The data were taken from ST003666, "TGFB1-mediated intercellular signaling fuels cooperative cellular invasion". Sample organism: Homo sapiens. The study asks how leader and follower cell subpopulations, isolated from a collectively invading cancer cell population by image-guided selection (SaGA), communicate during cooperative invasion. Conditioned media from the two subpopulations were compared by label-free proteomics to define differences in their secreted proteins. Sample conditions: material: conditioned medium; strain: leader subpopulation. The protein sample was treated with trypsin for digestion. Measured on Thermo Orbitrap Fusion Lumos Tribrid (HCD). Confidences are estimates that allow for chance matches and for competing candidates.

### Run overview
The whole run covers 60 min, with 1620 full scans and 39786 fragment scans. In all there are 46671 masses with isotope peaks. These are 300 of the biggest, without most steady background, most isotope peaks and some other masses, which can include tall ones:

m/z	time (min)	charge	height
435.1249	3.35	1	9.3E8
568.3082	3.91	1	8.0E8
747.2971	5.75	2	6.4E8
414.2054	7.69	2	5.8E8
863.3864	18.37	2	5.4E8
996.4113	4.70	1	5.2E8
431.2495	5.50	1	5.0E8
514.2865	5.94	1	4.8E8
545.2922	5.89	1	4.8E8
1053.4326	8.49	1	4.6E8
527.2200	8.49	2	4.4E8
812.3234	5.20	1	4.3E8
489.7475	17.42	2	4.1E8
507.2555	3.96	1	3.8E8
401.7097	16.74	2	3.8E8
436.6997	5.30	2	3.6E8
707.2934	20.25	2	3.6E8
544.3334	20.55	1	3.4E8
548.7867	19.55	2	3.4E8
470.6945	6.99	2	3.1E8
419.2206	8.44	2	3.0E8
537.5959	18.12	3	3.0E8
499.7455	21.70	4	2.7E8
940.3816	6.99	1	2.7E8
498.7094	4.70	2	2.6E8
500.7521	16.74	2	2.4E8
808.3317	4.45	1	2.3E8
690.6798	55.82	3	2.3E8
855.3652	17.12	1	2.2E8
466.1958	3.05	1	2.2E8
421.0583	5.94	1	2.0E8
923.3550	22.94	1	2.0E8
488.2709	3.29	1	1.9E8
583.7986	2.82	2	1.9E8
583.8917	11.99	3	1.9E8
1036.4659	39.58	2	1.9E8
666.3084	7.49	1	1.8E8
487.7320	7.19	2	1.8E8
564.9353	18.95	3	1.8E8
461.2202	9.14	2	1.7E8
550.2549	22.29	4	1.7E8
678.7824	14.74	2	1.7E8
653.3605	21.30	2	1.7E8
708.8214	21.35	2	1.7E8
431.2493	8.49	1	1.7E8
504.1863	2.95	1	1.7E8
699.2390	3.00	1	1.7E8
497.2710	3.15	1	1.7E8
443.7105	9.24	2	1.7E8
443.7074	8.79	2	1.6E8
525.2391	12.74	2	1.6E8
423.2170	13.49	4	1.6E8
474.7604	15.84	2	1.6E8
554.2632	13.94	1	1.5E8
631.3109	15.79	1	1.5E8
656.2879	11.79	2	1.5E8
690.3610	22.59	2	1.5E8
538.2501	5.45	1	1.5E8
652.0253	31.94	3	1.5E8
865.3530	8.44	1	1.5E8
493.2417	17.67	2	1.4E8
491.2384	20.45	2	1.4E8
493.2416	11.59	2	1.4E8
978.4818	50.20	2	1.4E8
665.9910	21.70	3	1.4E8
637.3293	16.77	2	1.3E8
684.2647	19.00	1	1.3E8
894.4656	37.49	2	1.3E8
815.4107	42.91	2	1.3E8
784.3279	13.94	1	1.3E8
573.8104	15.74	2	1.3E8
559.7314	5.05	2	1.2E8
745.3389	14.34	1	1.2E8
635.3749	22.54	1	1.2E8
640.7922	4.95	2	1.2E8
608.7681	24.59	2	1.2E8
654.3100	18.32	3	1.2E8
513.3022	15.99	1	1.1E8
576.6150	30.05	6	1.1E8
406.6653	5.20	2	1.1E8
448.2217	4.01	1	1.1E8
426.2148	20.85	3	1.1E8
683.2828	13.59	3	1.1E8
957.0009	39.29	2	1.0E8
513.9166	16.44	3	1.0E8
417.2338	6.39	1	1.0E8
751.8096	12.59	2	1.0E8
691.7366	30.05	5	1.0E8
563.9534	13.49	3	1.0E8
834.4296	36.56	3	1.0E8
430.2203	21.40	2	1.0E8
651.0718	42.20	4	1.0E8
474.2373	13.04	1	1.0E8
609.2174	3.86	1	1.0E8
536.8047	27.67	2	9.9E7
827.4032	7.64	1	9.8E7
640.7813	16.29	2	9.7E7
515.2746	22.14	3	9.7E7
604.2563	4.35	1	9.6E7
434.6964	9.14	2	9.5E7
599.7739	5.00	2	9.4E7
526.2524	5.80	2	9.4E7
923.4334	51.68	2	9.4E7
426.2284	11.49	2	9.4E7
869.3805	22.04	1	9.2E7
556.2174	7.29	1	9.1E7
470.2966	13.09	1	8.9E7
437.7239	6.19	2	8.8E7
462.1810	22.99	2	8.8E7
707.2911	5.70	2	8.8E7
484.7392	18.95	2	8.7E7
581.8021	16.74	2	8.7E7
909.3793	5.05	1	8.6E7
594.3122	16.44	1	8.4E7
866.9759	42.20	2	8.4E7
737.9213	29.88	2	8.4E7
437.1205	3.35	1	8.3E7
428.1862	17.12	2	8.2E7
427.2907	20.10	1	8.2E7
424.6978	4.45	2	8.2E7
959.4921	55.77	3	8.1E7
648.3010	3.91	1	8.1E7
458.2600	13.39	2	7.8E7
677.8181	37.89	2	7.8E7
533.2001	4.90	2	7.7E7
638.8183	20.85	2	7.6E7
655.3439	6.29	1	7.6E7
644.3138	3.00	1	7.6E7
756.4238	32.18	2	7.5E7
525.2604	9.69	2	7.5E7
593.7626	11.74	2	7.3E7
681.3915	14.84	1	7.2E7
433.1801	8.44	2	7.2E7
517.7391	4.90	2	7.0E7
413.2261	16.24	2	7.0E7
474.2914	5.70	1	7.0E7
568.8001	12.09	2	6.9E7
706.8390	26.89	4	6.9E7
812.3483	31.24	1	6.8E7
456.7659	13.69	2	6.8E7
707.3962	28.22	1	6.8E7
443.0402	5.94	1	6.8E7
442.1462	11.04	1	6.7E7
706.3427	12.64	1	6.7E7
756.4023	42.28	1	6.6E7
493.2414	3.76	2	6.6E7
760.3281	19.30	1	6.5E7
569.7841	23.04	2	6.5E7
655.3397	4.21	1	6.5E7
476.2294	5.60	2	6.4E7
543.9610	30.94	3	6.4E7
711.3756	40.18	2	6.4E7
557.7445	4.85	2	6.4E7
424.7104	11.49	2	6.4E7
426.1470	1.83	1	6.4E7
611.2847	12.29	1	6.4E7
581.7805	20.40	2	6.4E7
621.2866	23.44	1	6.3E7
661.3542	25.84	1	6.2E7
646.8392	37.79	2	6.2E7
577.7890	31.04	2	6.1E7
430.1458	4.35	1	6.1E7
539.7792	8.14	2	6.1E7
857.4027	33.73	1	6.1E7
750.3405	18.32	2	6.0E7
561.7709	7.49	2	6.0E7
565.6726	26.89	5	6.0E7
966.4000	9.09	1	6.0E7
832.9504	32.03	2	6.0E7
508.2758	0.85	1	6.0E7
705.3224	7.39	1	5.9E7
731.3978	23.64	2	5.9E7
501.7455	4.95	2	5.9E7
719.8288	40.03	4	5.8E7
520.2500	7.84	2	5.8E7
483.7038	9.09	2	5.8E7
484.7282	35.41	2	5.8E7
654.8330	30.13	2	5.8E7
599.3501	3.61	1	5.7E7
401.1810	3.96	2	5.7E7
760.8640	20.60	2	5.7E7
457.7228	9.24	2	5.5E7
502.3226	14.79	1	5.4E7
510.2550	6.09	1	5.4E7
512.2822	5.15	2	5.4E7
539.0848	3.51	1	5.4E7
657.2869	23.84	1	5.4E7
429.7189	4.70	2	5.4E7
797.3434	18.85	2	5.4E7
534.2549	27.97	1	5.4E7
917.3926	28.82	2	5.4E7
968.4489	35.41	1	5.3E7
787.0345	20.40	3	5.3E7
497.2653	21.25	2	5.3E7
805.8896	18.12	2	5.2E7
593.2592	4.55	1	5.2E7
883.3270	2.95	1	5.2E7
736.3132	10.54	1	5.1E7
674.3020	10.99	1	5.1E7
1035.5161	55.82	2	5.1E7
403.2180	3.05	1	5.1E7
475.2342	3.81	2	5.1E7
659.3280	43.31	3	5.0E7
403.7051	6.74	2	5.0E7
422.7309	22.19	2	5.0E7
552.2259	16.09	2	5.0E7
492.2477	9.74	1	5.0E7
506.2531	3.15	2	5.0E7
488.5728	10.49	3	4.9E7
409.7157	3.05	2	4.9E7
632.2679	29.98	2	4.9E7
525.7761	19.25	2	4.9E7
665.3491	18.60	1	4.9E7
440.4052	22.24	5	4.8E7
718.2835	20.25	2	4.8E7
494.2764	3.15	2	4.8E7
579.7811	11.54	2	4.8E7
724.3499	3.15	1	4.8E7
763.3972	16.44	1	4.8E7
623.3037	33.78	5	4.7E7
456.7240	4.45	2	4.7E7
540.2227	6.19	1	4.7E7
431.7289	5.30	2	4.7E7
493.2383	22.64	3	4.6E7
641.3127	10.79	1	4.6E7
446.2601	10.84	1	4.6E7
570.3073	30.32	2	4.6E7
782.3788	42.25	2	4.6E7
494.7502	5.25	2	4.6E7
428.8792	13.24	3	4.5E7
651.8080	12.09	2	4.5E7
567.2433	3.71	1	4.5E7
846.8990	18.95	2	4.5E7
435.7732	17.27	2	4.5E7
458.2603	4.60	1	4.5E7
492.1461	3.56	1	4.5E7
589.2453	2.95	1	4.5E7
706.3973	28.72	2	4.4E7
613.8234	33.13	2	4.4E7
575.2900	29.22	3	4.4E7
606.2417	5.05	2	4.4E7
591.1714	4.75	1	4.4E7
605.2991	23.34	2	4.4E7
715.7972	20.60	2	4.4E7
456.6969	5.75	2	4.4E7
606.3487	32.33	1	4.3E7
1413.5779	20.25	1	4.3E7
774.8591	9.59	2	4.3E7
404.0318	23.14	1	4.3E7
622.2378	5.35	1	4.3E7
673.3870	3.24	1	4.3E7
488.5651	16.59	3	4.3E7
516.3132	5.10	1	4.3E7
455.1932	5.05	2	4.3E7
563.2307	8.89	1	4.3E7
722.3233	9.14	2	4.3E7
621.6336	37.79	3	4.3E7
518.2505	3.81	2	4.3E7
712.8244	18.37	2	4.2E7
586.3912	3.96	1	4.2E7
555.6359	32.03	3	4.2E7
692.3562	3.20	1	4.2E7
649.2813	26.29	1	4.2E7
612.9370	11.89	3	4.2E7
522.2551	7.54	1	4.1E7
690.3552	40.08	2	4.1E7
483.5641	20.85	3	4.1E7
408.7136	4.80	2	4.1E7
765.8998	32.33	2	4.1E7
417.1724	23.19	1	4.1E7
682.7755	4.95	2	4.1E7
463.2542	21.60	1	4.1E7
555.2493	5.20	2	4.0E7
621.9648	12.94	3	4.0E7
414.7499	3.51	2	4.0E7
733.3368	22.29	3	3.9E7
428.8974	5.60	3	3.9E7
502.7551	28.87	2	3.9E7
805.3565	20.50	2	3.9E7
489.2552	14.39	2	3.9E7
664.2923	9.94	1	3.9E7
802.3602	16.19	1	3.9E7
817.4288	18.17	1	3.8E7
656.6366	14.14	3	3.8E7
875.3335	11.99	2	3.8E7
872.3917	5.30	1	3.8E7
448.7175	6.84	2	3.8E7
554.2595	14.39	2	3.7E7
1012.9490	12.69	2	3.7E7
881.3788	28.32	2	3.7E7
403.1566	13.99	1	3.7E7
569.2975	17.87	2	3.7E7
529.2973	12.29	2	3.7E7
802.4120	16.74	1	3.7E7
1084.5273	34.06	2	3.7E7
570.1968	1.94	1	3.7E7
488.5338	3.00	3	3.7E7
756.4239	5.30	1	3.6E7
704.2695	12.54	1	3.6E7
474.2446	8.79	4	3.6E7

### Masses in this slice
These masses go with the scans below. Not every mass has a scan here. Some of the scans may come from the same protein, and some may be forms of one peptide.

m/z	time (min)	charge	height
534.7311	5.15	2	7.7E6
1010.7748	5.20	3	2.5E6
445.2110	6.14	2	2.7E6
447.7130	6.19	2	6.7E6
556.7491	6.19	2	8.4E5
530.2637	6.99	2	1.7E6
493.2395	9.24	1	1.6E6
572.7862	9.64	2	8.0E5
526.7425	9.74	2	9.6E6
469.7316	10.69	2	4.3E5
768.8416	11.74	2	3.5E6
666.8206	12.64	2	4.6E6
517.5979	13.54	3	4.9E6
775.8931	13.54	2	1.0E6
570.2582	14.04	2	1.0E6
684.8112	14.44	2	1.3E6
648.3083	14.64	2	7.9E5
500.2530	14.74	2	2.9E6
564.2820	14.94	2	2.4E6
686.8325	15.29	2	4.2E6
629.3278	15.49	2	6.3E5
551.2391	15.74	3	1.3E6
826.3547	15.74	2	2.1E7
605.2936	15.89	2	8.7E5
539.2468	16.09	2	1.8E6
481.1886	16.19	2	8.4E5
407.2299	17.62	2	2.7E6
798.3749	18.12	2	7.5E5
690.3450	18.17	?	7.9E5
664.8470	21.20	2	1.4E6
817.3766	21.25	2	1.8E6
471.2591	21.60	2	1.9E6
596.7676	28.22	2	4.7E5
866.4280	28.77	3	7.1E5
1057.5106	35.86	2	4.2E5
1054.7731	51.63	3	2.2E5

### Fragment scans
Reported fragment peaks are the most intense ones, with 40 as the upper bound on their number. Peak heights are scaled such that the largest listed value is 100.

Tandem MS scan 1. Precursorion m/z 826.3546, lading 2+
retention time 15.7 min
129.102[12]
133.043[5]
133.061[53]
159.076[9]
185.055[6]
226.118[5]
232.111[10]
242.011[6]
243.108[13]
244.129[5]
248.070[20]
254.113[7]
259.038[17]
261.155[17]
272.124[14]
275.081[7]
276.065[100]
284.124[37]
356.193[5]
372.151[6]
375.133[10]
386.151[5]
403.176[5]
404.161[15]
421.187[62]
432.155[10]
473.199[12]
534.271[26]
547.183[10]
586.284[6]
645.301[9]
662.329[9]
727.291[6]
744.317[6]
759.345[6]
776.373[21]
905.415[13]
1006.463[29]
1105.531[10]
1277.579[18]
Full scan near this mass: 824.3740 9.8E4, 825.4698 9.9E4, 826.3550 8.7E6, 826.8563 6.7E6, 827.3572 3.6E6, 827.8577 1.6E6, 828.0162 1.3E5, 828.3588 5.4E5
Proposed peptide: DC(cam)VGDVTENQIC(cam)NK - near certain
Labelled peaks:
b2 276.065
y3 421.187
y8 1006.463
y4 534.271
y6 776.373
a2 248.070
y11 1277.579
y2 261.155
y3-NH3 404.161
internal-VGD 272.124
internal-NQ 243.108
y7 905.415
y1-H2O 129.102
internal-TENQ 473.199
b5 547.183
b3 375.133
b4 432.155
y9 1105.531
y5 662.329
y5-NH3 645.301
internal-C(cam)N 275.081
internal-ENQ 372.151
y6-NH3 759.345
internal-NQI 356.193
y2-NH3 244.129
imm(C(cam)) 133.043
y3-H2O 403.176

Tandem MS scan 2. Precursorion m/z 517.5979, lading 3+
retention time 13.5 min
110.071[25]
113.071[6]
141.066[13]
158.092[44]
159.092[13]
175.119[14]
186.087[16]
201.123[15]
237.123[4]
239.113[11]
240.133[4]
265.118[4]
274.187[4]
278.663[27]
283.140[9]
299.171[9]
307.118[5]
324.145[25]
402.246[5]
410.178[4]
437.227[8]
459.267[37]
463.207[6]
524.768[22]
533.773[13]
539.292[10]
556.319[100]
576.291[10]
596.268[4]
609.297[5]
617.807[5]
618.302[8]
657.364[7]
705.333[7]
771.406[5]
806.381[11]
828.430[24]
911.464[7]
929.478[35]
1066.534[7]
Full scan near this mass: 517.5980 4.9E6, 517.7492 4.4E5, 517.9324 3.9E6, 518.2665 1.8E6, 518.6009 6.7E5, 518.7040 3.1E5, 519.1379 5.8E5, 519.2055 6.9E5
Proposed peptide: NALWHTGNTPGQVR - near certain
Labelled peaks:
y5 556.319
a2 158.092
y4 459.267
y9 929.478
y5++ 278.663
internal-WH 324.145
imm(H) 110.071
y8 828.430
y10-H2O++ 524.768
b2 186.087
y1 175.119
y10++ 533.773
imm(W) 159.092
internal-HT 239.113
y5-NH3 539.292
internal-PGQ 283.140
b3 299.171
y11-NH3++ 618.302
internal-LWH 437.227
y9-H2O 911.464
y10 1066.534
y6 657.364
y7 771.406
y11-H2O++ 617.807
y3 402.246
internal-HTGN 410.178
y2 274.187

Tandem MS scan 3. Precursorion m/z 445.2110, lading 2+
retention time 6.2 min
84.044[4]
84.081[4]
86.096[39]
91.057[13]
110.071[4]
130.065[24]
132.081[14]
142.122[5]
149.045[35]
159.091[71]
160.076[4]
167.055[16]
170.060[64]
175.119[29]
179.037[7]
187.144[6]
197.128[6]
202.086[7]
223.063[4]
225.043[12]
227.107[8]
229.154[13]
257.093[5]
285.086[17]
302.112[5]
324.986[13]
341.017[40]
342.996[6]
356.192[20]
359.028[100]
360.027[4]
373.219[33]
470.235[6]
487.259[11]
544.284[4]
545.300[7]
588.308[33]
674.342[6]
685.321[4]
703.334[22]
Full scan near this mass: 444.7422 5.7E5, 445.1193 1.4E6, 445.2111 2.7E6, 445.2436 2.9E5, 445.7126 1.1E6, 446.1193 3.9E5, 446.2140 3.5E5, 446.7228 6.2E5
Proposed peptide: WDTNPTR - near certain
Labelled peaks:
imm(W) 159.091
y5 588.308
y3 373.219
y1 175.119
y6 703.334
y3-NH3 356.192
y4 487.259
y4-NH3 470.235
b2 302.112
y6-H2O 685.321

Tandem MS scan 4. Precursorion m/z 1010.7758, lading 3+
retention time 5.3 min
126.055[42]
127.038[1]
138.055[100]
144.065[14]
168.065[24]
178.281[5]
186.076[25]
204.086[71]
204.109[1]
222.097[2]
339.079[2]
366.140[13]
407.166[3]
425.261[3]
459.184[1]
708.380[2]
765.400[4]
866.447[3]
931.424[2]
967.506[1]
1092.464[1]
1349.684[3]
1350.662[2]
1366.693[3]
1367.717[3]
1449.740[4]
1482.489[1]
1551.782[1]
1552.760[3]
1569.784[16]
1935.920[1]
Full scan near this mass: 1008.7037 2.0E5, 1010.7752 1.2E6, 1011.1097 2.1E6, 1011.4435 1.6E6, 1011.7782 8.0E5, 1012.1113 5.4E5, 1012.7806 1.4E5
Proposed peptide: unidentified

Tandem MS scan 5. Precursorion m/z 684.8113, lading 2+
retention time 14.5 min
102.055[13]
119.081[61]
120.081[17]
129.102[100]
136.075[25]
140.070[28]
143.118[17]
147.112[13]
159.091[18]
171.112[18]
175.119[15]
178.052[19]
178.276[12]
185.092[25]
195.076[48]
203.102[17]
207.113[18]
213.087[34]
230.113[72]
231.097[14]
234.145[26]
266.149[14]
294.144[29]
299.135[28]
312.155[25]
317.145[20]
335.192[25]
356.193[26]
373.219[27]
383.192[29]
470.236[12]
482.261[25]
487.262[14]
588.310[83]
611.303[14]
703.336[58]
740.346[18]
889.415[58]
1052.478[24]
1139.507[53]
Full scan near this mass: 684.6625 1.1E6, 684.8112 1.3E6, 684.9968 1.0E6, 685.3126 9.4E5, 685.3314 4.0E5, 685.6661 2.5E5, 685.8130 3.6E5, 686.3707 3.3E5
Relative to scan 3, this peptide measures about 479.20 Da heavier. Shared peaks include scan 3's y1, y3, y4, y5 and y6.
Proposed peptide: TQSYWDTNPTR - near certain
Labelled peaks:
y5 588.310
b2 230.113
y6 703.336
y7 889.415
y9 1139.507
b2-NH3 213.087
b3-H2O 299.135
y3 373.219
y3-NH3 356.193
imm(Y) 136.075
y8 1052.478
b3 317.145
imm(W) 159.091
y1 175.119
y4 487.262
y4-NH3 470.236

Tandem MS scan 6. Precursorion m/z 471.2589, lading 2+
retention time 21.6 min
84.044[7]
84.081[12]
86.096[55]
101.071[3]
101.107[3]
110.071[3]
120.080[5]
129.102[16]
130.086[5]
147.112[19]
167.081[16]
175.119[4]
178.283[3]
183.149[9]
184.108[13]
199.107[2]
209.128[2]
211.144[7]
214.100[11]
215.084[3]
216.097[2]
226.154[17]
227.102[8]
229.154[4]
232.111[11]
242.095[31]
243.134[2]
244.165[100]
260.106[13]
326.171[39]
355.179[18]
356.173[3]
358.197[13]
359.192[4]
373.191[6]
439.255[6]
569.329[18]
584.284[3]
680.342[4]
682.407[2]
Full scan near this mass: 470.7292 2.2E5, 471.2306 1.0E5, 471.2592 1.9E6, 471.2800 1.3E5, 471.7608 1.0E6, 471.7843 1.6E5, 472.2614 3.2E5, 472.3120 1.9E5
Proposed peptide: QMIPLDPK - near certain
Labelled peaks:
y2 244.165
imm(L/I) 86.096
internal-PLD 326.171
b2-H2O 242.095
y1 147.112
b3-H2O 355.179
y5 569.329
y2-H2O 226.154
y1-H2O 129.102
b2 260.106
imm(K-NH3) 84.081
a2 232.111
internal-IP-CO 183.149
imm(Q-NH3) 84.044
internal-IP 211.144
b3 373.191
internal-IPLD 439.255
y1-NH3 130.086
b6-H2O 680.342
y3 359.192
a1 101.071
imm(K) 101.107
y6 682.407

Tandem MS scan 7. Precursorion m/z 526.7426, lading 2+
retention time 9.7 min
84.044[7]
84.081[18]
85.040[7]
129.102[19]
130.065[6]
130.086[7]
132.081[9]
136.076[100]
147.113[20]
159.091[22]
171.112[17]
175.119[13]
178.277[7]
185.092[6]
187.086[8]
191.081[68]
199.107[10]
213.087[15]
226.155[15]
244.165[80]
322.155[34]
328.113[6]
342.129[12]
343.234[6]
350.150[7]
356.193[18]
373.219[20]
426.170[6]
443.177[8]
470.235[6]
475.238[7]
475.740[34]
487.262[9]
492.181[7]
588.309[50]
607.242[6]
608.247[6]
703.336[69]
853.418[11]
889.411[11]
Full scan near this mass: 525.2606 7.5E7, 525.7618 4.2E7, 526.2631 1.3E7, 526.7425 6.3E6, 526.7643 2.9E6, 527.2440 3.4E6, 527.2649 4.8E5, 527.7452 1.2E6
Against scan 3, the neutral mass is about 163.06 Da heavier. Shared peaks include that scan's y1, y3, y4, y5 and y6.
Proposed peptide: YWDTNPTR - near certain
Labelled peaks:
imm(Y) 136.076
y6 703.336
y5 588.309
a2 322.155
imm(W) 159.091
y3 373.219
y3-NH3 356.193
internal-PT-CO 171.112
y1 175.119
y7 889.411
internal-PT 199.107
y4 487.262
b2 350.150
y4-NH3 470.235

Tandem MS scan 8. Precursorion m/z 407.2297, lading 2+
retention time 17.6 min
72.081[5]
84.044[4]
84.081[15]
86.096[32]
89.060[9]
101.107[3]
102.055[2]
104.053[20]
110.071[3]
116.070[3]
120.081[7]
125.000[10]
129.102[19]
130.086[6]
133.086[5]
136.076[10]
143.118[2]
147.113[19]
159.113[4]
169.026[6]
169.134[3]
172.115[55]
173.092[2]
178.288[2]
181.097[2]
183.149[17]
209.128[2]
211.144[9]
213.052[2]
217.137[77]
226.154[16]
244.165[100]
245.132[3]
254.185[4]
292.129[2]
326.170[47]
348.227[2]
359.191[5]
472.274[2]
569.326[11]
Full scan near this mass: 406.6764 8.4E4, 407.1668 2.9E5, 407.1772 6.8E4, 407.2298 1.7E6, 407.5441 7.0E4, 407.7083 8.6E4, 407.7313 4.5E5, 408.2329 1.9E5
Against scan 6, the neutral mass is about 128.06 Da lighter. Shared peaks include that scan's y1, y2, y3 and y5. Moved by the same mass: that scan's b3 to 245.132 (b2 here).
Proposed peptide: MIPLDPK - near certain
Labelled peaks:
y2 244.165
a2 217.137
internal-PLD 326.170
imm(L/I) 86.096
imm(M) 104.053
y1-H2O 129.102
y1 147.113
internal-IP-CO 183.149
y2-H2O 226.154
imm(K-NH3) 84.081
y5 569.326
internal-IP 211.144
y1-NH3 130.086
y3 359.191
b2 245.132
imm(K) 101.107
y4 472.274

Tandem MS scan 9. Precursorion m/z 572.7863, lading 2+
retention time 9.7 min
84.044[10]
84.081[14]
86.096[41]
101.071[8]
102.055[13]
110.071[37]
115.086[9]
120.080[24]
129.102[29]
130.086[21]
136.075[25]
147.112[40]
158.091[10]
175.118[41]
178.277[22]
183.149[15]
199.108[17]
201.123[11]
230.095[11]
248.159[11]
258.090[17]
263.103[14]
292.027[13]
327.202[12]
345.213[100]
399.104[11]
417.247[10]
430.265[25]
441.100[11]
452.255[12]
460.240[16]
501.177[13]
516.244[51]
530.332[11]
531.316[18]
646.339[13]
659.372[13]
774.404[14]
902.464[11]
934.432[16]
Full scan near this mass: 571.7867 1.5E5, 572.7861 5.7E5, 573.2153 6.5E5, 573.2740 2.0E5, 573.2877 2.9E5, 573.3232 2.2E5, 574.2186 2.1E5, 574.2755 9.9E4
Proposed peptide: LPC(cam)QDTPSVK - near certain
Labelled peaks:
y9++ 516.244
imm(L/I) 86.096
y1 147.112
y1-H2O 129.102
y4 430.265
y1-NH3 130.086
y5 531.316
y8 934.432
a2 183.149
imm(K-NH3) 84.081
y7 774.404
internal-PC(cam)QD 501.177
y6 646.339
imm(Q-NH3) 84.044
imm(Q) 101.071

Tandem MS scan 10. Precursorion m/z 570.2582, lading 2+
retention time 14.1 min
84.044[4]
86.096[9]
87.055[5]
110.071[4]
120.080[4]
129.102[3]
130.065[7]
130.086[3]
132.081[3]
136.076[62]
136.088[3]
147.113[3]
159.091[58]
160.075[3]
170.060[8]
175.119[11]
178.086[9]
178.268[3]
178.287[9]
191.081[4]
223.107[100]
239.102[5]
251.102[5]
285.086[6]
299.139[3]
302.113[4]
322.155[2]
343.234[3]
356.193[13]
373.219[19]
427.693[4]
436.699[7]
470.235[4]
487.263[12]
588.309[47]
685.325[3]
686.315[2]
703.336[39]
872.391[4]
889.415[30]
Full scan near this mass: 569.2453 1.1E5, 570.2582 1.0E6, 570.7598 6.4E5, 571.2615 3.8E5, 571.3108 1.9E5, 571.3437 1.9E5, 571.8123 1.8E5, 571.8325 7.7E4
Compared with scan 7, the neutral mass is about 87.03 Da heavier. Shared peaks include scan 7's y1, y3, y4, y5, y6 and y7.
Proposed peptide: SYWDTNPTR - near certain
Labelled peaks:
a2 223.107
imm(Y) 136.076
imm(W) 159.091
y5 588.309
y6 703.336
y7 889.415
y3 373.219
y3-NH3 356.193
y4 487.263
y1 175.119
y7-NH3++ 436.699
imm(N) 87.055
b2 251.102
internal-WD 302.113
y7-NH3 872.391
y4-NH3 470.235
y6-H2O 685.325
y6-NH3 686.315

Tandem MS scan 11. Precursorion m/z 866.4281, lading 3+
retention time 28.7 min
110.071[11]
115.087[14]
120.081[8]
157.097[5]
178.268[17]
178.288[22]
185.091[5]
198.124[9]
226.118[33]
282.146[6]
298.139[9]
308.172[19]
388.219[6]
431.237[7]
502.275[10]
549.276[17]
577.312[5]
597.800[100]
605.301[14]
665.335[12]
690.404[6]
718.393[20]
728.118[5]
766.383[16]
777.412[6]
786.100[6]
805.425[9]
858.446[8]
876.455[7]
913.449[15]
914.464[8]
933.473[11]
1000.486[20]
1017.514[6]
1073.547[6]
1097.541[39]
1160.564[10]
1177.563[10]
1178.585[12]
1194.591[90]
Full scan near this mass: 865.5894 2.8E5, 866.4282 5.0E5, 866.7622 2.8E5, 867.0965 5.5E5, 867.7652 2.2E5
Proposed peptide: LGHPEALSAGTGSPQPPSFTYAQQR - near certain
Labelled peaks:
y10++ 597.800
y10 1194.591
y9 1097.541
internal-PQ 226.118
b7 718.393
y8 1000.486
b3 308.172
y9++ 549.276
y6 766.383
y7 913.449
b6 605.301
b13 1178.585
y5 665.335
imm(H) 110.071
b10 933.473
y4 502.275
b13-H2O 1160.564
y10-NH3 1177.563
internal-PQ-CO 198.124
internal-PEA 298.139
b8 805.425
b9-H2O 858.446
imm(F) 120.081
b9 876.455
y3 431.237
b12-H2O 1073.547
internal-PPS 282.146
a6 577.312
internal-SP-CO 157.097
internal-SP 185.091

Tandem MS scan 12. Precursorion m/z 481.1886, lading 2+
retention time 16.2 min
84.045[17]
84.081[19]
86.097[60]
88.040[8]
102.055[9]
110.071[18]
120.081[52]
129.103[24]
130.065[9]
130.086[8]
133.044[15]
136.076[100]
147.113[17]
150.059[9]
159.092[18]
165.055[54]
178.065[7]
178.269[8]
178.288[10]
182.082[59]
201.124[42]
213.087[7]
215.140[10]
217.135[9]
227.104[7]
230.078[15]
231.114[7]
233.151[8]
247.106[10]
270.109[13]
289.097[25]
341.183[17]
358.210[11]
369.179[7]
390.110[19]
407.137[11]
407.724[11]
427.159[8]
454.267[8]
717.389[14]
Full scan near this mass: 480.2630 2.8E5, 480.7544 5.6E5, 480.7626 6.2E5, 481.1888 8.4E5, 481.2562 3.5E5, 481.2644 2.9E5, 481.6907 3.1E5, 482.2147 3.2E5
Proposed peptide: unassigned

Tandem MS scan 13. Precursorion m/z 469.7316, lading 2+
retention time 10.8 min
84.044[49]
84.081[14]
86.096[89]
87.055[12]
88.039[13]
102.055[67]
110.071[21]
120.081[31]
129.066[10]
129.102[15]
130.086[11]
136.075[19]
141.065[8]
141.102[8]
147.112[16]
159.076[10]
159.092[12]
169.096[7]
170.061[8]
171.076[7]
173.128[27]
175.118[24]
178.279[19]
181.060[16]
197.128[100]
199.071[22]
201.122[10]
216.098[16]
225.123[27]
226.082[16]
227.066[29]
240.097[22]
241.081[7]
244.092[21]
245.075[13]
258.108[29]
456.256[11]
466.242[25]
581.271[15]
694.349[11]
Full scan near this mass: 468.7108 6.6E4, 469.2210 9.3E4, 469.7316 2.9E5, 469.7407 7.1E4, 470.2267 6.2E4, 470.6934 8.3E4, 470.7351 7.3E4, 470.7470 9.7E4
Proposed peptide: no peptide assigned

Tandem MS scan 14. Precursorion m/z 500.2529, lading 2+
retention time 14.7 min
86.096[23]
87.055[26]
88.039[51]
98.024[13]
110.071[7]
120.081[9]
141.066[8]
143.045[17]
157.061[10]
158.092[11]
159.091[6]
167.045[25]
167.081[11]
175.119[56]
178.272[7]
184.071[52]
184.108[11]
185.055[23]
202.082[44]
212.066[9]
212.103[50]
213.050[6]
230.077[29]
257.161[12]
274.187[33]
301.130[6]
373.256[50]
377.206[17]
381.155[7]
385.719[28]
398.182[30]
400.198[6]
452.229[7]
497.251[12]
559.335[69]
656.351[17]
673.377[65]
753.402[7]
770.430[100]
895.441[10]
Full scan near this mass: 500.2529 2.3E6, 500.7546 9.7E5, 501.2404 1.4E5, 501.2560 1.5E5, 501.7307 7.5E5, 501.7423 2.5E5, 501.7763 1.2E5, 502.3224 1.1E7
Proposed peptide: NDPNWVVR - near certain
Labelled peaks:
y6 770.430
y4 559.335
y5 673.377
y1 175.119
imm(D) 88.039
internal-PN 212.103
y3 373.256
a2 202.082
y2 274.187
internal-PNW 398.182
b2 230.077
y6++ 385.719
a1 87.055
y6-NH3++ 377.206
y5-NH3 656.351
internal-PNWV 497.251
y2-NH3 257.161
internal-PN-CO 184.108
y1-NH3 158.092
b2-H2O 212.066
y6-NH3 753.402
b2-NH3 213.050
internal-NW 301.130
imm(W) 159.091
internal-NWV 400.198

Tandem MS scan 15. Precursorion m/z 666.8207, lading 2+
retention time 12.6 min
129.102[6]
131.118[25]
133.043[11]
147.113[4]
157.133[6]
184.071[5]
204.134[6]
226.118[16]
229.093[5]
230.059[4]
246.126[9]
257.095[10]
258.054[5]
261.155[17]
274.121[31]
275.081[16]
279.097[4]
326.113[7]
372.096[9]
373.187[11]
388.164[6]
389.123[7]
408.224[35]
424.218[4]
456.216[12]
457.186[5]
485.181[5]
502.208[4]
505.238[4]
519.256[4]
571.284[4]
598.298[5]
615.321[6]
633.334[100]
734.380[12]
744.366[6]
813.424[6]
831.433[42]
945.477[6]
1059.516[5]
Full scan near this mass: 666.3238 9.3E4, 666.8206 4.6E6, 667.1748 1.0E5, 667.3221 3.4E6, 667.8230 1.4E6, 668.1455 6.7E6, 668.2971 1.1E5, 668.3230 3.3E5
Proposed peptide: LC(cam)NNPTPQFGGK - near certain
Labelled peaks:
y6 633.334
y8 831.433
y4 408.224
b2 274.121
y3 261.155
internal-PQ 226.118
internal-C(cam)N 275.081
y7 734.380
internal-PQF 373.187
imm(C(cam)) 133.043
a2 246.126
internal-C(cam)NN 389.123
y2 204.134
y1-H2O 129.102
b3 388.164
y8-H2O 813.424
y9 945.477
y10 1059.516
internal-NN 229.093
b4-NH3 485.181
y1 147.113
b4 502.208
y5-NH3 519.256
internal-PTPQ 424.218
internal-PTPQF 571.284

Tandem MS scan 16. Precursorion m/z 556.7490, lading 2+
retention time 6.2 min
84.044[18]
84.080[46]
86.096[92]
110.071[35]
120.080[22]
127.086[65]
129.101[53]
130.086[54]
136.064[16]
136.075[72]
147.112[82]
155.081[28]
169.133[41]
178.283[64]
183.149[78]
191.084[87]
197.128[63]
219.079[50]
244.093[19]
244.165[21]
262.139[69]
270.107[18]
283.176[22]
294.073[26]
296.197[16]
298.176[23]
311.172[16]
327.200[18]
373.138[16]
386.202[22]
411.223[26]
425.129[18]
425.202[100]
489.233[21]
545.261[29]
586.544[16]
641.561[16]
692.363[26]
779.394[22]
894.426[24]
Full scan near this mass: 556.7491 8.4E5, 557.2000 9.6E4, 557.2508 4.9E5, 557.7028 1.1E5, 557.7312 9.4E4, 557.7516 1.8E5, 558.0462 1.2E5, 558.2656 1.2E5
Proposed peptide: M(ox)ADSGPIYDK - near certain
Labelled peaks:
y3 425.202
imm(L/I) 86.096
a2 191.084
y1 147.112
imm(Y) 136.075
y2 262.139
y1-NH3 130.086
y1-H2O 129.101
b2 219.079
imm(K-NH3) 84.080
b2-CH4SO 155.081
y6 692.363
y8 894.426
y7 779.394
internal-PIYD 489.233
b3-CH4SO 270.107

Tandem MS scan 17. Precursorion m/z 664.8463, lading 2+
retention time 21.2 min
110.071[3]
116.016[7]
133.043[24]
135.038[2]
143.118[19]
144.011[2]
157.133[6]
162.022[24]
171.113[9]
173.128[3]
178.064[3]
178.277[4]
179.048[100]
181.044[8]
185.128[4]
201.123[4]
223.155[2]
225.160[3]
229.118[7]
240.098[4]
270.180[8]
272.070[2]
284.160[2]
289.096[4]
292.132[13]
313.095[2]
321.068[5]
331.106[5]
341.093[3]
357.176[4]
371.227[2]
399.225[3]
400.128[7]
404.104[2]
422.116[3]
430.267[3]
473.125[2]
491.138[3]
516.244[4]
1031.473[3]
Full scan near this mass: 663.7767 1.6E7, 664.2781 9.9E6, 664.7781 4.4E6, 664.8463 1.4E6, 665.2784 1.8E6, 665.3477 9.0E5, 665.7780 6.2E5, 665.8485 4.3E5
Proposed peptide: AILPC(cam)QDTPSVK - very likely
Labelled peaks:
imm(C(cam)) 133.043
a2 157.133
b2 185.128
y9++ 516.244
y9 1031.473
y4 430.267

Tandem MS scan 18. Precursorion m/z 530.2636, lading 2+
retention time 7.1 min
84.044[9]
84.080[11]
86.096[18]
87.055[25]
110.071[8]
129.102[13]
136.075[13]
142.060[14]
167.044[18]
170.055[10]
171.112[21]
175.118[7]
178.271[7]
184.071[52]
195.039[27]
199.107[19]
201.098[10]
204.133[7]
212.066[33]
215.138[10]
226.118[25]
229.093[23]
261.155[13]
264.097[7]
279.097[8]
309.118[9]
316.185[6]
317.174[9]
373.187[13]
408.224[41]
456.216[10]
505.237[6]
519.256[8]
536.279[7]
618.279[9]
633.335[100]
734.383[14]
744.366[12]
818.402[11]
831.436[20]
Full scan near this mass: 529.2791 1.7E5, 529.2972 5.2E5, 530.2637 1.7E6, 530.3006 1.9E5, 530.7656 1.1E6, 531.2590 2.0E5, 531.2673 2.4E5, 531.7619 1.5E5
Compared with scan 15, the neutral mass is about 273.11 Da lighter. Recurring here: scan 15's y2, y3, y4, y6, y7 and y8. Shifted by that mass: that scan's b4 to 229.093 (b2 here).
Proposed peptide: NNPTPQFGGK - near certain
Labelled peaks:
y6 633.335
y4 408.224
b2-NH3 212.066
a1 87.055
internal-PQ 226.118
b2 229.093
internal-PT-CO 171.112
y8 831.436
internal-PT 199.107
y7 734.383
y3 261.155
internal-PQF 373.187
y1-H2O 129.102
imm(K-NH3) 84.080
a2 201.098
b3-NH3 309.118
y6++ 317.174
imm(Q-NH3) 84.044
y5-NH3 519.256
y5 536.279
y2 204.133

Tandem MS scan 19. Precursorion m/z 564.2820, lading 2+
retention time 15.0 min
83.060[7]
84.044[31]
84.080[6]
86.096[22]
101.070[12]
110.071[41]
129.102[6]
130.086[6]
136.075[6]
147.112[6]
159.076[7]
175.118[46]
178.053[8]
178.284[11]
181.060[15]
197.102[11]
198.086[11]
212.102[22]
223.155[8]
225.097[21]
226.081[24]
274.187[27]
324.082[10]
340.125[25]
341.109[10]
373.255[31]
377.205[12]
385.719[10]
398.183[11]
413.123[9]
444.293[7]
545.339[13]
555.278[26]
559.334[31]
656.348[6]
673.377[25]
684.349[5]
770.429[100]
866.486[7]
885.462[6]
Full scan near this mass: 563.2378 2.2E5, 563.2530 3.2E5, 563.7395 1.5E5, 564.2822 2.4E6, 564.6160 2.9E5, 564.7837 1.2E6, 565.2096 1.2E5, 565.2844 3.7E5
Against scan 14, the neutral mass is about 128.06 Da heavier. Shared peaks include that scan's y1, y2, y3, y4, y5, y6 and y6++.
Proposed peptide: QNDPNWVVR - near certain
Labelled peaks:
y6 770.429
y1 175.118
y4 559.334
y3 373.255
imm(Q-NH3) 84.044
y2 274.187
precursor-H2O++ 555.278
b3-H2O 340.125
y5 673.377
b2-NH3 226.081
internal-PN 212.102
b2-H2O 225.097
a1 101.070
y6-NH3++ 377.205
internal-PNW 398.183
y6++ 385.719
b3-NH3 341.109
y7 885.462
y5-NH3 656.348

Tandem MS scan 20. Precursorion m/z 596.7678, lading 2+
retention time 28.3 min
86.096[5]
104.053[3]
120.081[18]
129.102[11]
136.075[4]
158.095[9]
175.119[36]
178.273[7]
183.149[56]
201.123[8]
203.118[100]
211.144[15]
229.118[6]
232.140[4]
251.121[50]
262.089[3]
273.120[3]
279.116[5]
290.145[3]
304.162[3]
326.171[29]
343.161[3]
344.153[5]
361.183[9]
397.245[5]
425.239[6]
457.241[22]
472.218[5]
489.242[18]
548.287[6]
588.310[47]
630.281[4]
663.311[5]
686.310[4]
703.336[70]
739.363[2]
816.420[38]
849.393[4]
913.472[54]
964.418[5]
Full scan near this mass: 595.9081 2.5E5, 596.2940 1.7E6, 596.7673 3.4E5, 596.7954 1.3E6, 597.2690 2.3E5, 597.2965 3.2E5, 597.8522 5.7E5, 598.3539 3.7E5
Proposed peptide: VEDWDLMER - very likely
Labelled peaks:
y1 175.119
a2 201.123
y4 548.287
b2 229.118
imm(L/I) 86.096
y5 663.311
y7 964.418
y6 849.393
imm(M) 104.053
y2 304.162

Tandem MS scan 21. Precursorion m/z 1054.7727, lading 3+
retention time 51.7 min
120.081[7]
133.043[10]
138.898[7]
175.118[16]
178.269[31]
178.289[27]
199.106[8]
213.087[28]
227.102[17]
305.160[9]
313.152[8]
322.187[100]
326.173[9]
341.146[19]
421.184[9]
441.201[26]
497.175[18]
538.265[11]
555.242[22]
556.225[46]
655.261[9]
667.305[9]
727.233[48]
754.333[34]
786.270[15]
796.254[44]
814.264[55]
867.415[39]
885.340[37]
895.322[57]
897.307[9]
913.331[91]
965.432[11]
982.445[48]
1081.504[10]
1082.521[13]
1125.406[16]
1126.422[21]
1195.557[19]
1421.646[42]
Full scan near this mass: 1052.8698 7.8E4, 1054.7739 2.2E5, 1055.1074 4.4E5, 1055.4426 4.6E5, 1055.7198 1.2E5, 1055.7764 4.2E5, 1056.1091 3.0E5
Proposed peptide: D(-h2o)DFDHDSVPDIDDIC(cam)PENVDISETDFR - long shot; else DD(-h2o)FDHDSVPDIDDIC(cam)PENVDISETDFR - long shot; else DDFD(-h2o)HDSVPDIDDIC(cam)PENVDISETDFR - long shot; else DDFDHD(-h2o)SVPDIDDIC(cam)PENVDISETDFR - long shot
Same sequence; the site is what is uncertain.
Labelled peaks (best match):
y2 322.187
b8 913.331
b8-H2O 895.322
b7 814.264
y8 982.445
b6 727.233
internal-PDIDD 556.225
b7-H2O 796.254
y12 1421.646
y7 867.415
a8 885.340
y6 754.333
internal-PD 213.087
internal-PDID 441.201
internal-PENVD 555.242
y10 1195.557
internal-PEN 341.146
internal-PE 227.102
b10 1125.406
y1 175.118
a7 786.270
y8-NH3 965.432
y4 538.265
y9 1081.504
imm(C(cam)) 133.043
internal-PDI 326.173
y5 667.305
y2-NH3 305.160
internal-PE-CO 199.106
imm(F) 120.081

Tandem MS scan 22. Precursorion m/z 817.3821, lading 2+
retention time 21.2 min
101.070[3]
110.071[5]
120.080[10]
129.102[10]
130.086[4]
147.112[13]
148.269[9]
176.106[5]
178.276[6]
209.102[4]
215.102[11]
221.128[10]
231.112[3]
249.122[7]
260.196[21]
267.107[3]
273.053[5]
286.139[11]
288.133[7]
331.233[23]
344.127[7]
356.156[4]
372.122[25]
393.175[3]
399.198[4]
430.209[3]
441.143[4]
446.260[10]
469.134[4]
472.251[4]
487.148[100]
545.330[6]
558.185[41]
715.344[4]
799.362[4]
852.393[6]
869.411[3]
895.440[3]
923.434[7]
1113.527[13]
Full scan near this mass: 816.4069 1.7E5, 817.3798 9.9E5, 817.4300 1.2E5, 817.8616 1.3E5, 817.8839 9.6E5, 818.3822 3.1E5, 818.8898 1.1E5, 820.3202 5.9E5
Proposed peptide: FTGSQPFGQGVEHATA - very likely
Labelled peaks:
y11 1113.527
a2 221.128
imm(F) 120.080
b2 249.122
b3-H2O 288.133
imm(H) 110.071
y4 399.198
b2-H2O 231.112
b4 393.175
imm(Q) 101.070
y9 869.411

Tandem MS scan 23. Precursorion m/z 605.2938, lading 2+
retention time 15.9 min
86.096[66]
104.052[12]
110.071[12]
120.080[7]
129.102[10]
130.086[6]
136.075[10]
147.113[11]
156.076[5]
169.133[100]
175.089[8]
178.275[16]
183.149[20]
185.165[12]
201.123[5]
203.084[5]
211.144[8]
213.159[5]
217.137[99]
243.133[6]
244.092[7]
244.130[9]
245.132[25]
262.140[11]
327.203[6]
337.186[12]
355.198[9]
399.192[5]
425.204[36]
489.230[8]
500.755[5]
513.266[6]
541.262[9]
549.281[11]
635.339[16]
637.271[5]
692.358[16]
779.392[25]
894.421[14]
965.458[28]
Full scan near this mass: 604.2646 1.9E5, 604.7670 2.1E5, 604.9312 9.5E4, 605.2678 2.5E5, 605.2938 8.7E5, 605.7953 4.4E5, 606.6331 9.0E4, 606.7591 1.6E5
Against scan 16, this peptide measures about 97.09 Da heavier. The peaks in common include scan 16's y1, y2, y3, y6, y7 and y8.
Proposed peptide: IMADSGPIYDK - near certain
Labelled peaks:
a2 217.137
imm(L/I) 86.096
y3 425.204
y9 965.458
y7 779.392
b2 245.132
internal-PI-CO 183.149
y6 692.358
y5 635.339
y8 894.421
imm(M) 104.052
y1 147.113
y2 262.140
imm(Y) 136.075
y1-H2O 129.102
internal-SGPI 355.198
y2-H2O 244.130
internal-MA-CO 175.089
internal-PI 211.144
y1-NH3 130.086
internal-MA 203.084

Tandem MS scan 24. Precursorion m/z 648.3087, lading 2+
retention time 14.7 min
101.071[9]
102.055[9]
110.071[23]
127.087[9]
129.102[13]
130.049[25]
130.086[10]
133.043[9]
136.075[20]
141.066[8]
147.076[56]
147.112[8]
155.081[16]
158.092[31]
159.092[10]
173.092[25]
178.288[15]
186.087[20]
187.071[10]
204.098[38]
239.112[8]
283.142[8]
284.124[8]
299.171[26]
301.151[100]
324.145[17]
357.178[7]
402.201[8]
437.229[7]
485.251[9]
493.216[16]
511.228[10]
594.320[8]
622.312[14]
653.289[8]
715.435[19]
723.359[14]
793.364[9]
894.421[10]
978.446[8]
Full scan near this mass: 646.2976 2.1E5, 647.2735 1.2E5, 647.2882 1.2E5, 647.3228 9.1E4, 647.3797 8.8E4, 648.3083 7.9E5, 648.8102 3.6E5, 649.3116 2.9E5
Compared with scan 2, the neutral mass is about 255.17 Da lighter. The peaks in common include that scan's b2 and b3. Shifted by that mass: scan 2's y3 to 147.076 (y1 here), y4 to 204.098 (y2 here), y5 to 301.151 (y3 here), y6 to 402.201 (y4 here).
Proposed peptide: NALWHTGNTPGQ - near certain
Labelled peaks:
y3 301.151
y1 147.076
y2 204.098
a2 158.092
b3 299.171
y1-NH3 130.049
imm(H) 110.071
b2 186.087
internal-WH 324.145
internal-PG 155.081
b5 622.312
b6 723.359
b8 894.421
y2-NH3 187.071
imm(W) 159.092
b4 485.251
y8-H2O 793.364
internal-PG-CO 127.087
imm(Q) 101.071
internal-HT 239.112
y3-H2O 283.142
y3-NH3 284.124
b9-NH3 978.446
y4 402.201
internal-LWH 437.229

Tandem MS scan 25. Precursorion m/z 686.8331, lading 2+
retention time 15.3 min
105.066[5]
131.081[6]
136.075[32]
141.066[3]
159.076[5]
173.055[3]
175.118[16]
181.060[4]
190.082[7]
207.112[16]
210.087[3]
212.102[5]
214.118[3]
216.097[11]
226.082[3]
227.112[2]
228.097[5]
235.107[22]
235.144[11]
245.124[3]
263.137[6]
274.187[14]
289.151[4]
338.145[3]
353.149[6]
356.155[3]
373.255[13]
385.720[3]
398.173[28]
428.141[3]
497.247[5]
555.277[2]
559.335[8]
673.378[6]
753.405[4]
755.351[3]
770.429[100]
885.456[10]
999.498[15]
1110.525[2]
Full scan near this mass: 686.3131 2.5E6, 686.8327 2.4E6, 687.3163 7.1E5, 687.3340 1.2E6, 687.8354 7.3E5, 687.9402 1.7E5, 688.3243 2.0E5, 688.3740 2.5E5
Compared with scan 19, the neutral mass is about 245.10 Da heavier. The peaks in common include that scan's y1, y2, y3, y4, y5, y6, y6++ and y7.
Proposed peptide: GTSQNDPNWVVR - near certain
Labelled peaks:
y6 770.429
y1 175.118
y8 999.498
y2 274.187
y3 373.255
internal-SQ 216.097
y7 885.456
y4 559.335
y5 673.378
a2 131.081
b2 159.076
internal-PN 212.102
b3-H2O 228.097
internal-PNWV 497.247
y6-NH3 753.405
y6++ 385.720
b4-H2O 356.155
b2-H2O 141.066
y9-H2O++ 555.277
y9-NH3 1110.525

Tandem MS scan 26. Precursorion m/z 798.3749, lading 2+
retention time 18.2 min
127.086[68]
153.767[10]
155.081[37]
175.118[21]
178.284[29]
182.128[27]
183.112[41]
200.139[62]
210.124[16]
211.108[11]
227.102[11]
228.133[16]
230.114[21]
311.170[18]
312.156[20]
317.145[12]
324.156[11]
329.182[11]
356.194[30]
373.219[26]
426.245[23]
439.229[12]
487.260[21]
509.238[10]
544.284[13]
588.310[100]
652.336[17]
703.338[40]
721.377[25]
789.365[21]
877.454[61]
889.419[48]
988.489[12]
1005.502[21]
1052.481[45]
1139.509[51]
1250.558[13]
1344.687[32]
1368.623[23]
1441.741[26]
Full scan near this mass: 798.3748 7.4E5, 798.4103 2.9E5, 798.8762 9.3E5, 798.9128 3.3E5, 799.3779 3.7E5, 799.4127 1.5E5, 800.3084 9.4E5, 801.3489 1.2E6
Compared with scan 5, this peptide measures about 227.13 Da heavier. Recurring here: scan 5's y1, y3, y4, y5, y6, y7, y8 and y9.
Proposed peptide: QVTQSYWDTNPTR - near certain
Labelled peaks:
y5 588.310
a2 200.139
y9 1139.509
y7 889.419
y8 1052.481
y6 703.338
y3-NH3 356.194
y3 373.219
y11 1368.623
precursor-H2O++ 789.365
y4 487.260
y1 175.118
internal-TQ 230.114
b3-NH3 312.156
b3-H2O 311.170
b2-H2O 210.124
b2 228.133
y10-NH3 1250.558
internal-TQS 317.145
b4-H2O 439.229
b2-NH3 211.108
b3 329.182
Probably mixed in: GPPPELQPQPEGPPR [z=2] - b2 155.081, y4 426.245, y8 877.454, y12 1344.687, y13 1441.741

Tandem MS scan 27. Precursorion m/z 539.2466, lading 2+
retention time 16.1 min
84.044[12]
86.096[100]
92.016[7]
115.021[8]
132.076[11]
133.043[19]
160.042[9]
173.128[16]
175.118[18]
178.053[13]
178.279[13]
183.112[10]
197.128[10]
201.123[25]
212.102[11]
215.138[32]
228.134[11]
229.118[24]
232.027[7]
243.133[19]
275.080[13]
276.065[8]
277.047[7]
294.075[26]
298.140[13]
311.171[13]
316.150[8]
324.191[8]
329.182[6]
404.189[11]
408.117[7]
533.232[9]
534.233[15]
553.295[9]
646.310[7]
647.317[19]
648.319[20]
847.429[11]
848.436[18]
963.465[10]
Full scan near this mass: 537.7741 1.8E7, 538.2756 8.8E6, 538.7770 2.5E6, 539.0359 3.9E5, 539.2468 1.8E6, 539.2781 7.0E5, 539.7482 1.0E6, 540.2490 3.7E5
Proposed peptide: ELVQTVNC(cam)D - toss-up
Labelled peaks:
imm(L/I) 86.096
a2 215.138
y2 294.075
b2 243.133
imm(C(cam)) 133.043
internal-VQT-H2O 311.171
imm(E-H2O) 84.044
b5-H2O 553.295
y2-H2O 276.065
b3-H2O 324.191
y3 408.117
internal-VQT 329.182

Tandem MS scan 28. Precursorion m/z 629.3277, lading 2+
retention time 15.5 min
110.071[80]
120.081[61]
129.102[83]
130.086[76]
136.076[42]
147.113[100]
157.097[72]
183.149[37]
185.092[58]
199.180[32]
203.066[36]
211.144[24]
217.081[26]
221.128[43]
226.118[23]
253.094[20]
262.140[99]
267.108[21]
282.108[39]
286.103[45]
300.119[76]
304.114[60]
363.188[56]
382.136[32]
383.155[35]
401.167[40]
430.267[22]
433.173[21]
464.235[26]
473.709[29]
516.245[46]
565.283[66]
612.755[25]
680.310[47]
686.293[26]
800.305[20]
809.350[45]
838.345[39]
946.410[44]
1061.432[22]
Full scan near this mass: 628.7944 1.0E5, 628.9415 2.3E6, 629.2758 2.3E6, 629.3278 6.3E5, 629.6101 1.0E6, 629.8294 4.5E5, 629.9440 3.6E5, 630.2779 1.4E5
Compared with scan 9, the neutral mass is about 113.08 Da heavier. The peaks in common include scan 9's y1, y4 and y9++.
Proposed peptide: ILPC(cam)QDTPSVK - likely
Labelled peaks:
y1 147.113
y1-H2O 129.102
y1-NH3 130.086
y9++ 516.245
a2 199.180
y4 430.267

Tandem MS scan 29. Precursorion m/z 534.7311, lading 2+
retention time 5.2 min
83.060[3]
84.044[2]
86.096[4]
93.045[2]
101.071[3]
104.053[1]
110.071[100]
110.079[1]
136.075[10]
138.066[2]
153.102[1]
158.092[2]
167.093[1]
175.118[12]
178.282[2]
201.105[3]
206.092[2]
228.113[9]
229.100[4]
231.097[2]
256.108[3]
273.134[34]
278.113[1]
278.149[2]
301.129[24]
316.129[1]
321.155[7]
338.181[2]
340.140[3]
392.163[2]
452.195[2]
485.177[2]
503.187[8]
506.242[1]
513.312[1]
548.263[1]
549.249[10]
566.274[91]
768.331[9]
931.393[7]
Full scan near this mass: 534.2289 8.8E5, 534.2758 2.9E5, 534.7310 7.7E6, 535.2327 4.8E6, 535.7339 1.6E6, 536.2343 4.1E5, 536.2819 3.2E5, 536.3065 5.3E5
Proposed peptide: HYSDPMYR - near certain
Labelled peaks:
imm(H) 110.071
y4 566.274
a2 273.134
b2 301.129
y1 175.118
imm(Y) 136.075
y4-NH3 549.249
y6 768.331
b4 503.187
y7 931.393
y2-NH3 321.155
internal-PM 229.100
internal-PM-CO 201.105
y2 338.181
internal-PMY 392.163
y1-NH3 158.092
y3-NH3 452.195
b4-H2O 485.177
y4-H2O 548.263
imm(M) 104.053

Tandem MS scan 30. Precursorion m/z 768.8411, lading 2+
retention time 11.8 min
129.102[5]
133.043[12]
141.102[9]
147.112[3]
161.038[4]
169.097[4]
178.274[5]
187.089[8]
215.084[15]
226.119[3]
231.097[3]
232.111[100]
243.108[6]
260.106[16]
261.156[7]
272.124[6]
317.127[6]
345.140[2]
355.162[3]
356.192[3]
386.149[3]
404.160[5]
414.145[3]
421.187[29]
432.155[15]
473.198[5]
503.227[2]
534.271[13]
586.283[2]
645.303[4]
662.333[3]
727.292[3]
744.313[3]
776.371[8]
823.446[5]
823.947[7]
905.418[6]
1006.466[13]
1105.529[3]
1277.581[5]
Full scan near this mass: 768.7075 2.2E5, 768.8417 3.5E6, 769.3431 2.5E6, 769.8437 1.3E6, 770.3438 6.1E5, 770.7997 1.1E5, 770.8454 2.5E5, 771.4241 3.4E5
Against scan 1, this peptide measures about 115.03 Da lighter. The peaks in common include scan 1's y3, y4, y5, y6, y7, y8, y9 and y11. Moved by the same mass: that scan's b3 to 260.106 (b2 here), b4 to 317.127 (b3 here), b5 to 432.155 (b4 here).
Proposed peptide: C(cam)VGDVTENQIC(cam)NK - near certain
Labelled peaks:
a2 232.111
y3 421.187
b2 260.106
b4 432.155
y4 534.271
y8 1006.466
a1 133.043
y6 776.371
y2 261.156
b3 317.127
internal-NQ 243.108
y7 905.418
internal-VGD 272.124
y1-H2O 129.102
internal-TENQ 473.198
y3-NH3 404.160
y11 1277.581
y5-NH3 645.303
y9 1105.529
internal-NQI 356.192
b4-H2O 414.145
y5 662.333
y1 147.112
internal-TE 231.097
internal-TEN 345.140

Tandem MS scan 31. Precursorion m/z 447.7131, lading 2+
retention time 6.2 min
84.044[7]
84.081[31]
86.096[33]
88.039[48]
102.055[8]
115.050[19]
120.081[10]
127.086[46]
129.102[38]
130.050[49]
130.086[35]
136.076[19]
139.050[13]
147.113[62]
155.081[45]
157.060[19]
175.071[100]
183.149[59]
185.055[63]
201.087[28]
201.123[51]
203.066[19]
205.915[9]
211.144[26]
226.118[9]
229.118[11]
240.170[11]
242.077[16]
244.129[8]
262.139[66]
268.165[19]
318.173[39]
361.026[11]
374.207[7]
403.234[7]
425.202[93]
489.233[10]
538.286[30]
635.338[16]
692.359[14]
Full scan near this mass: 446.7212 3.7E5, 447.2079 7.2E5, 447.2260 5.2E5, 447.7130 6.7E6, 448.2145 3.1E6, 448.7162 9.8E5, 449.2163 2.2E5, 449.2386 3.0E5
Relative to scan 23, the neutral mass is about 315.16 Da lighter. Recurring here: that scan's y1, y2, y3, y5 and y6.
Proposed peptide: DSGPIYDK - near certain
Labelled peaks:
a2 175.071
y3 425.202
y2 262.139
b2-H2O 185.055
y1 147.113
internal-PI-CO 183.149
a1 88.039
internal-GP-CO 127.086
internal-GP 155.081
y5++ 318.173
y1-H2O 129.102
y1-NH3 130.086
imm(L/I) 86.096
imm(K-NH3) 84.081
y4 538.286
internal-PI 211.144
imm(Y) 136.076
b2 203.066
internal-GPI 268.165
y5 635.338
b3-H2O 242.077
y6 692.359
internal-PIYD 489.233
y2-H2O 244.129
internal-PIY 374.207

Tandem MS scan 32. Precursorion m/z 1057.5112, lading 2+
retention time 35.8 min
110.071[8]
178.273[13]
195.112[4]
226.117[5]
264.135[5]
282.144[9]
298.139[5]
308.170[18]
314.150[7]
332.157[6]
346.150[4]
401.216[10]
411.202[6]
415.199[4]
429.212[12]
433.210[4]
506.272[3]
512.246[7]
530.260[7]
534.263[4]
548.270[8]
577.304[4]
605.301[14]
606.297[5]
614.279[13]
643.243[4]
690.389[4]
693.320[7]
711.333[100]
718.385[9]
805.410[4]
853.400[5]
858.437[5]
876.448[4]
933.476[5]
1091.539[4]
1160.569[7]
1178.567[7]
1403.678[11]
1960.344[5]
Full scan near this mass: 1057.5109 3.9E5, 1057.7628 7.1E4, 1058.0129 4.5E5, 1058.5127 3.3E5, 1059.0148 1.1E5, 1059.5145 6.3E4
Compared with scan 11, this peptide measures about 483.25 Da lighter. The peaks in common include scan 11's b3, b6, b7, b8, b9, b10 and b13. Shifted by that mass: that scan's y9 to 614.279 (y5 here), y10 to 711.333 (y6 here).
Proposed peptide: LGHPEALSAGTGSPQPPSFTY - near certain
Labelled peaks:
y6 711.333
b3 308.170
b6 605.301
y5 614.279
internal-PPSF 429.212
b15 1403.678
b7 718.385
internal-PPS 282.144
imm(H) 110.071
internal-PSF-H2O 314.150
internal-PPSFT 530.260
b13 1178.567
y6-H2O 693.320
b13-H2O 1160.569
internal-PSF 332.157
internal-PQ 226.117
b9-H2O 858.437
internal-PEA 298.139
b10 933.476
a6 577.304
b8 805.410
b5 534.263
b9 876.448
a7 690.389
b12 1091.539
internal-PP 195.112
a5 506.272

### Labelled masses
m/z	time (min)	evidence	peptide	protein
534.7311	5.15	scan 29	HYSDPMYR	THBS1
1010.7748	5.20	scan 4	unassigned	-
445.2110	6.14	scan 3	WDTNPTR	THBS1
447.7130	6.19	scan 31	DSGPIYDK	THBS1
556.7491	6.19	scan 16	M(ox)ADSGPIYDK	THBS1
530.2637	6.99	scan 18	NNPTPQFGGK	THBS1
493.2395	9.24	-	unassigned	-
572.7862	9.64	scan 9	LPC(cam)QDTPSVK	LTA4H
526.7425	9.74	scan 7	YWDTNPTR	THBS1
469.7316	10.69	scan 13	unassigned	-
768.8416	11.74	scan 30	C(cam)VGDVTENQIC(cam)NK	THBS1
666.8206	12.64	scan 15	LC(cam)NNPTPQFGGK	THBS1
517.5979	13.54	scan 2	NALWHTGNTPGQVR	THBS1 (or a close relative)
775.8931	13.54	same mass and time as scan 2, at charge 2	NALWHTGNTPGQVR	THBS1 (or a close relative)
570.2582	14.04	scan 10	SYWDTNPTR	THBS1
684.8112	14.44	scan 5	TQSYWDTNPTR	THBS1
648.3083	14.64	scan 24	NALWHTGNTPGQ	THBS1 (or a close relative)
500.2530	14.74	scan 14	NDPNWVVR	THBS1
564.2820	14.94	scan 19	QNDPNWVVR	THBS1
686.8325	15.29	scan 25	GTSQNDPNWVVR	THBS1
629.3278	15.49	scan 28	ILPC(cam)QDTPSVK (uncertain)	LTA4H, if the peptide is right
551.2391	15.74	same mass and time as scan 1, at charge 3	DC(cam)VGDVTENQIC(cam)NK	THBS1
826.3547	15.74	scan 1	DC(cam)VGDVTENQIC(cam)NK	THBS1
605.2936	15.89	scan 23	IMADSGPIYDK	THBS1
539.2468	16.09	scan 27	ELVQTVNC(cam)D (uncertain)	THBS1, if the peptide is right
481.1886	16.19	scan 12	unassigned	-
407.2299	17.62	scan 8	MIPLDPK	THBS1
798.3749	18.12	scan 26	QVTQSYWDTNPTR	THBS1
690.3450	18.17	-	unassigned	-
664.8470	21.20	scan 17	AILPC(cam)QDTPSVK	LTA4H
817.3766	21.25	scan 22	FTGSQPFGQGVEHATA	THBS1
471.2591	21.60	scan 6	QMIPLDPK	THBS1
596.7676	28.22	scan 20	VEDWDLMER	ACTR3
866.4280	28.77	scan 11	LGHPEALSAGTGSPQPPSFTYAQQR	ZYX
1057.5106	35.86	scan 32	LGHPEALSAGTGSPQPPSFTY	ZYX
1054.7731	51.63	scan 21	D(-h2o)DFDHDSVPDIDDIC(cam)PENVDISETDFR (site uncertain)	THBS1

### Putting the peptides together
- Scans 1, 2, 3, 5, 6, 7, 8, 10, 14, 15, 16, 18, 19, 21, 22, 23, 24, 25, 26, 29, 30 and 31: 22 peptides of Thrombospondin-1 (THBS1, P07996). These scans cover residues 518-543, 624-639, 668-675, 932-958, 961-980, 1042-1054, 1078-1091 and 1131-1141 of its 1170 residues. 2 of the peptides could also come from a close relative. Scan 27 may belong here too.
- Scans 9 and 17: 2 peptides of Leukotriene A-4 hydrolase (LTA4H, P09960). These scans cover residues 143-154 of its 611 residues. Scan 28 may belong here too.
- Scans 11 and 32: 2 peptides of Zyxin (ZYX, Q15942). These scans cover residues 296-320 of its 572 residues.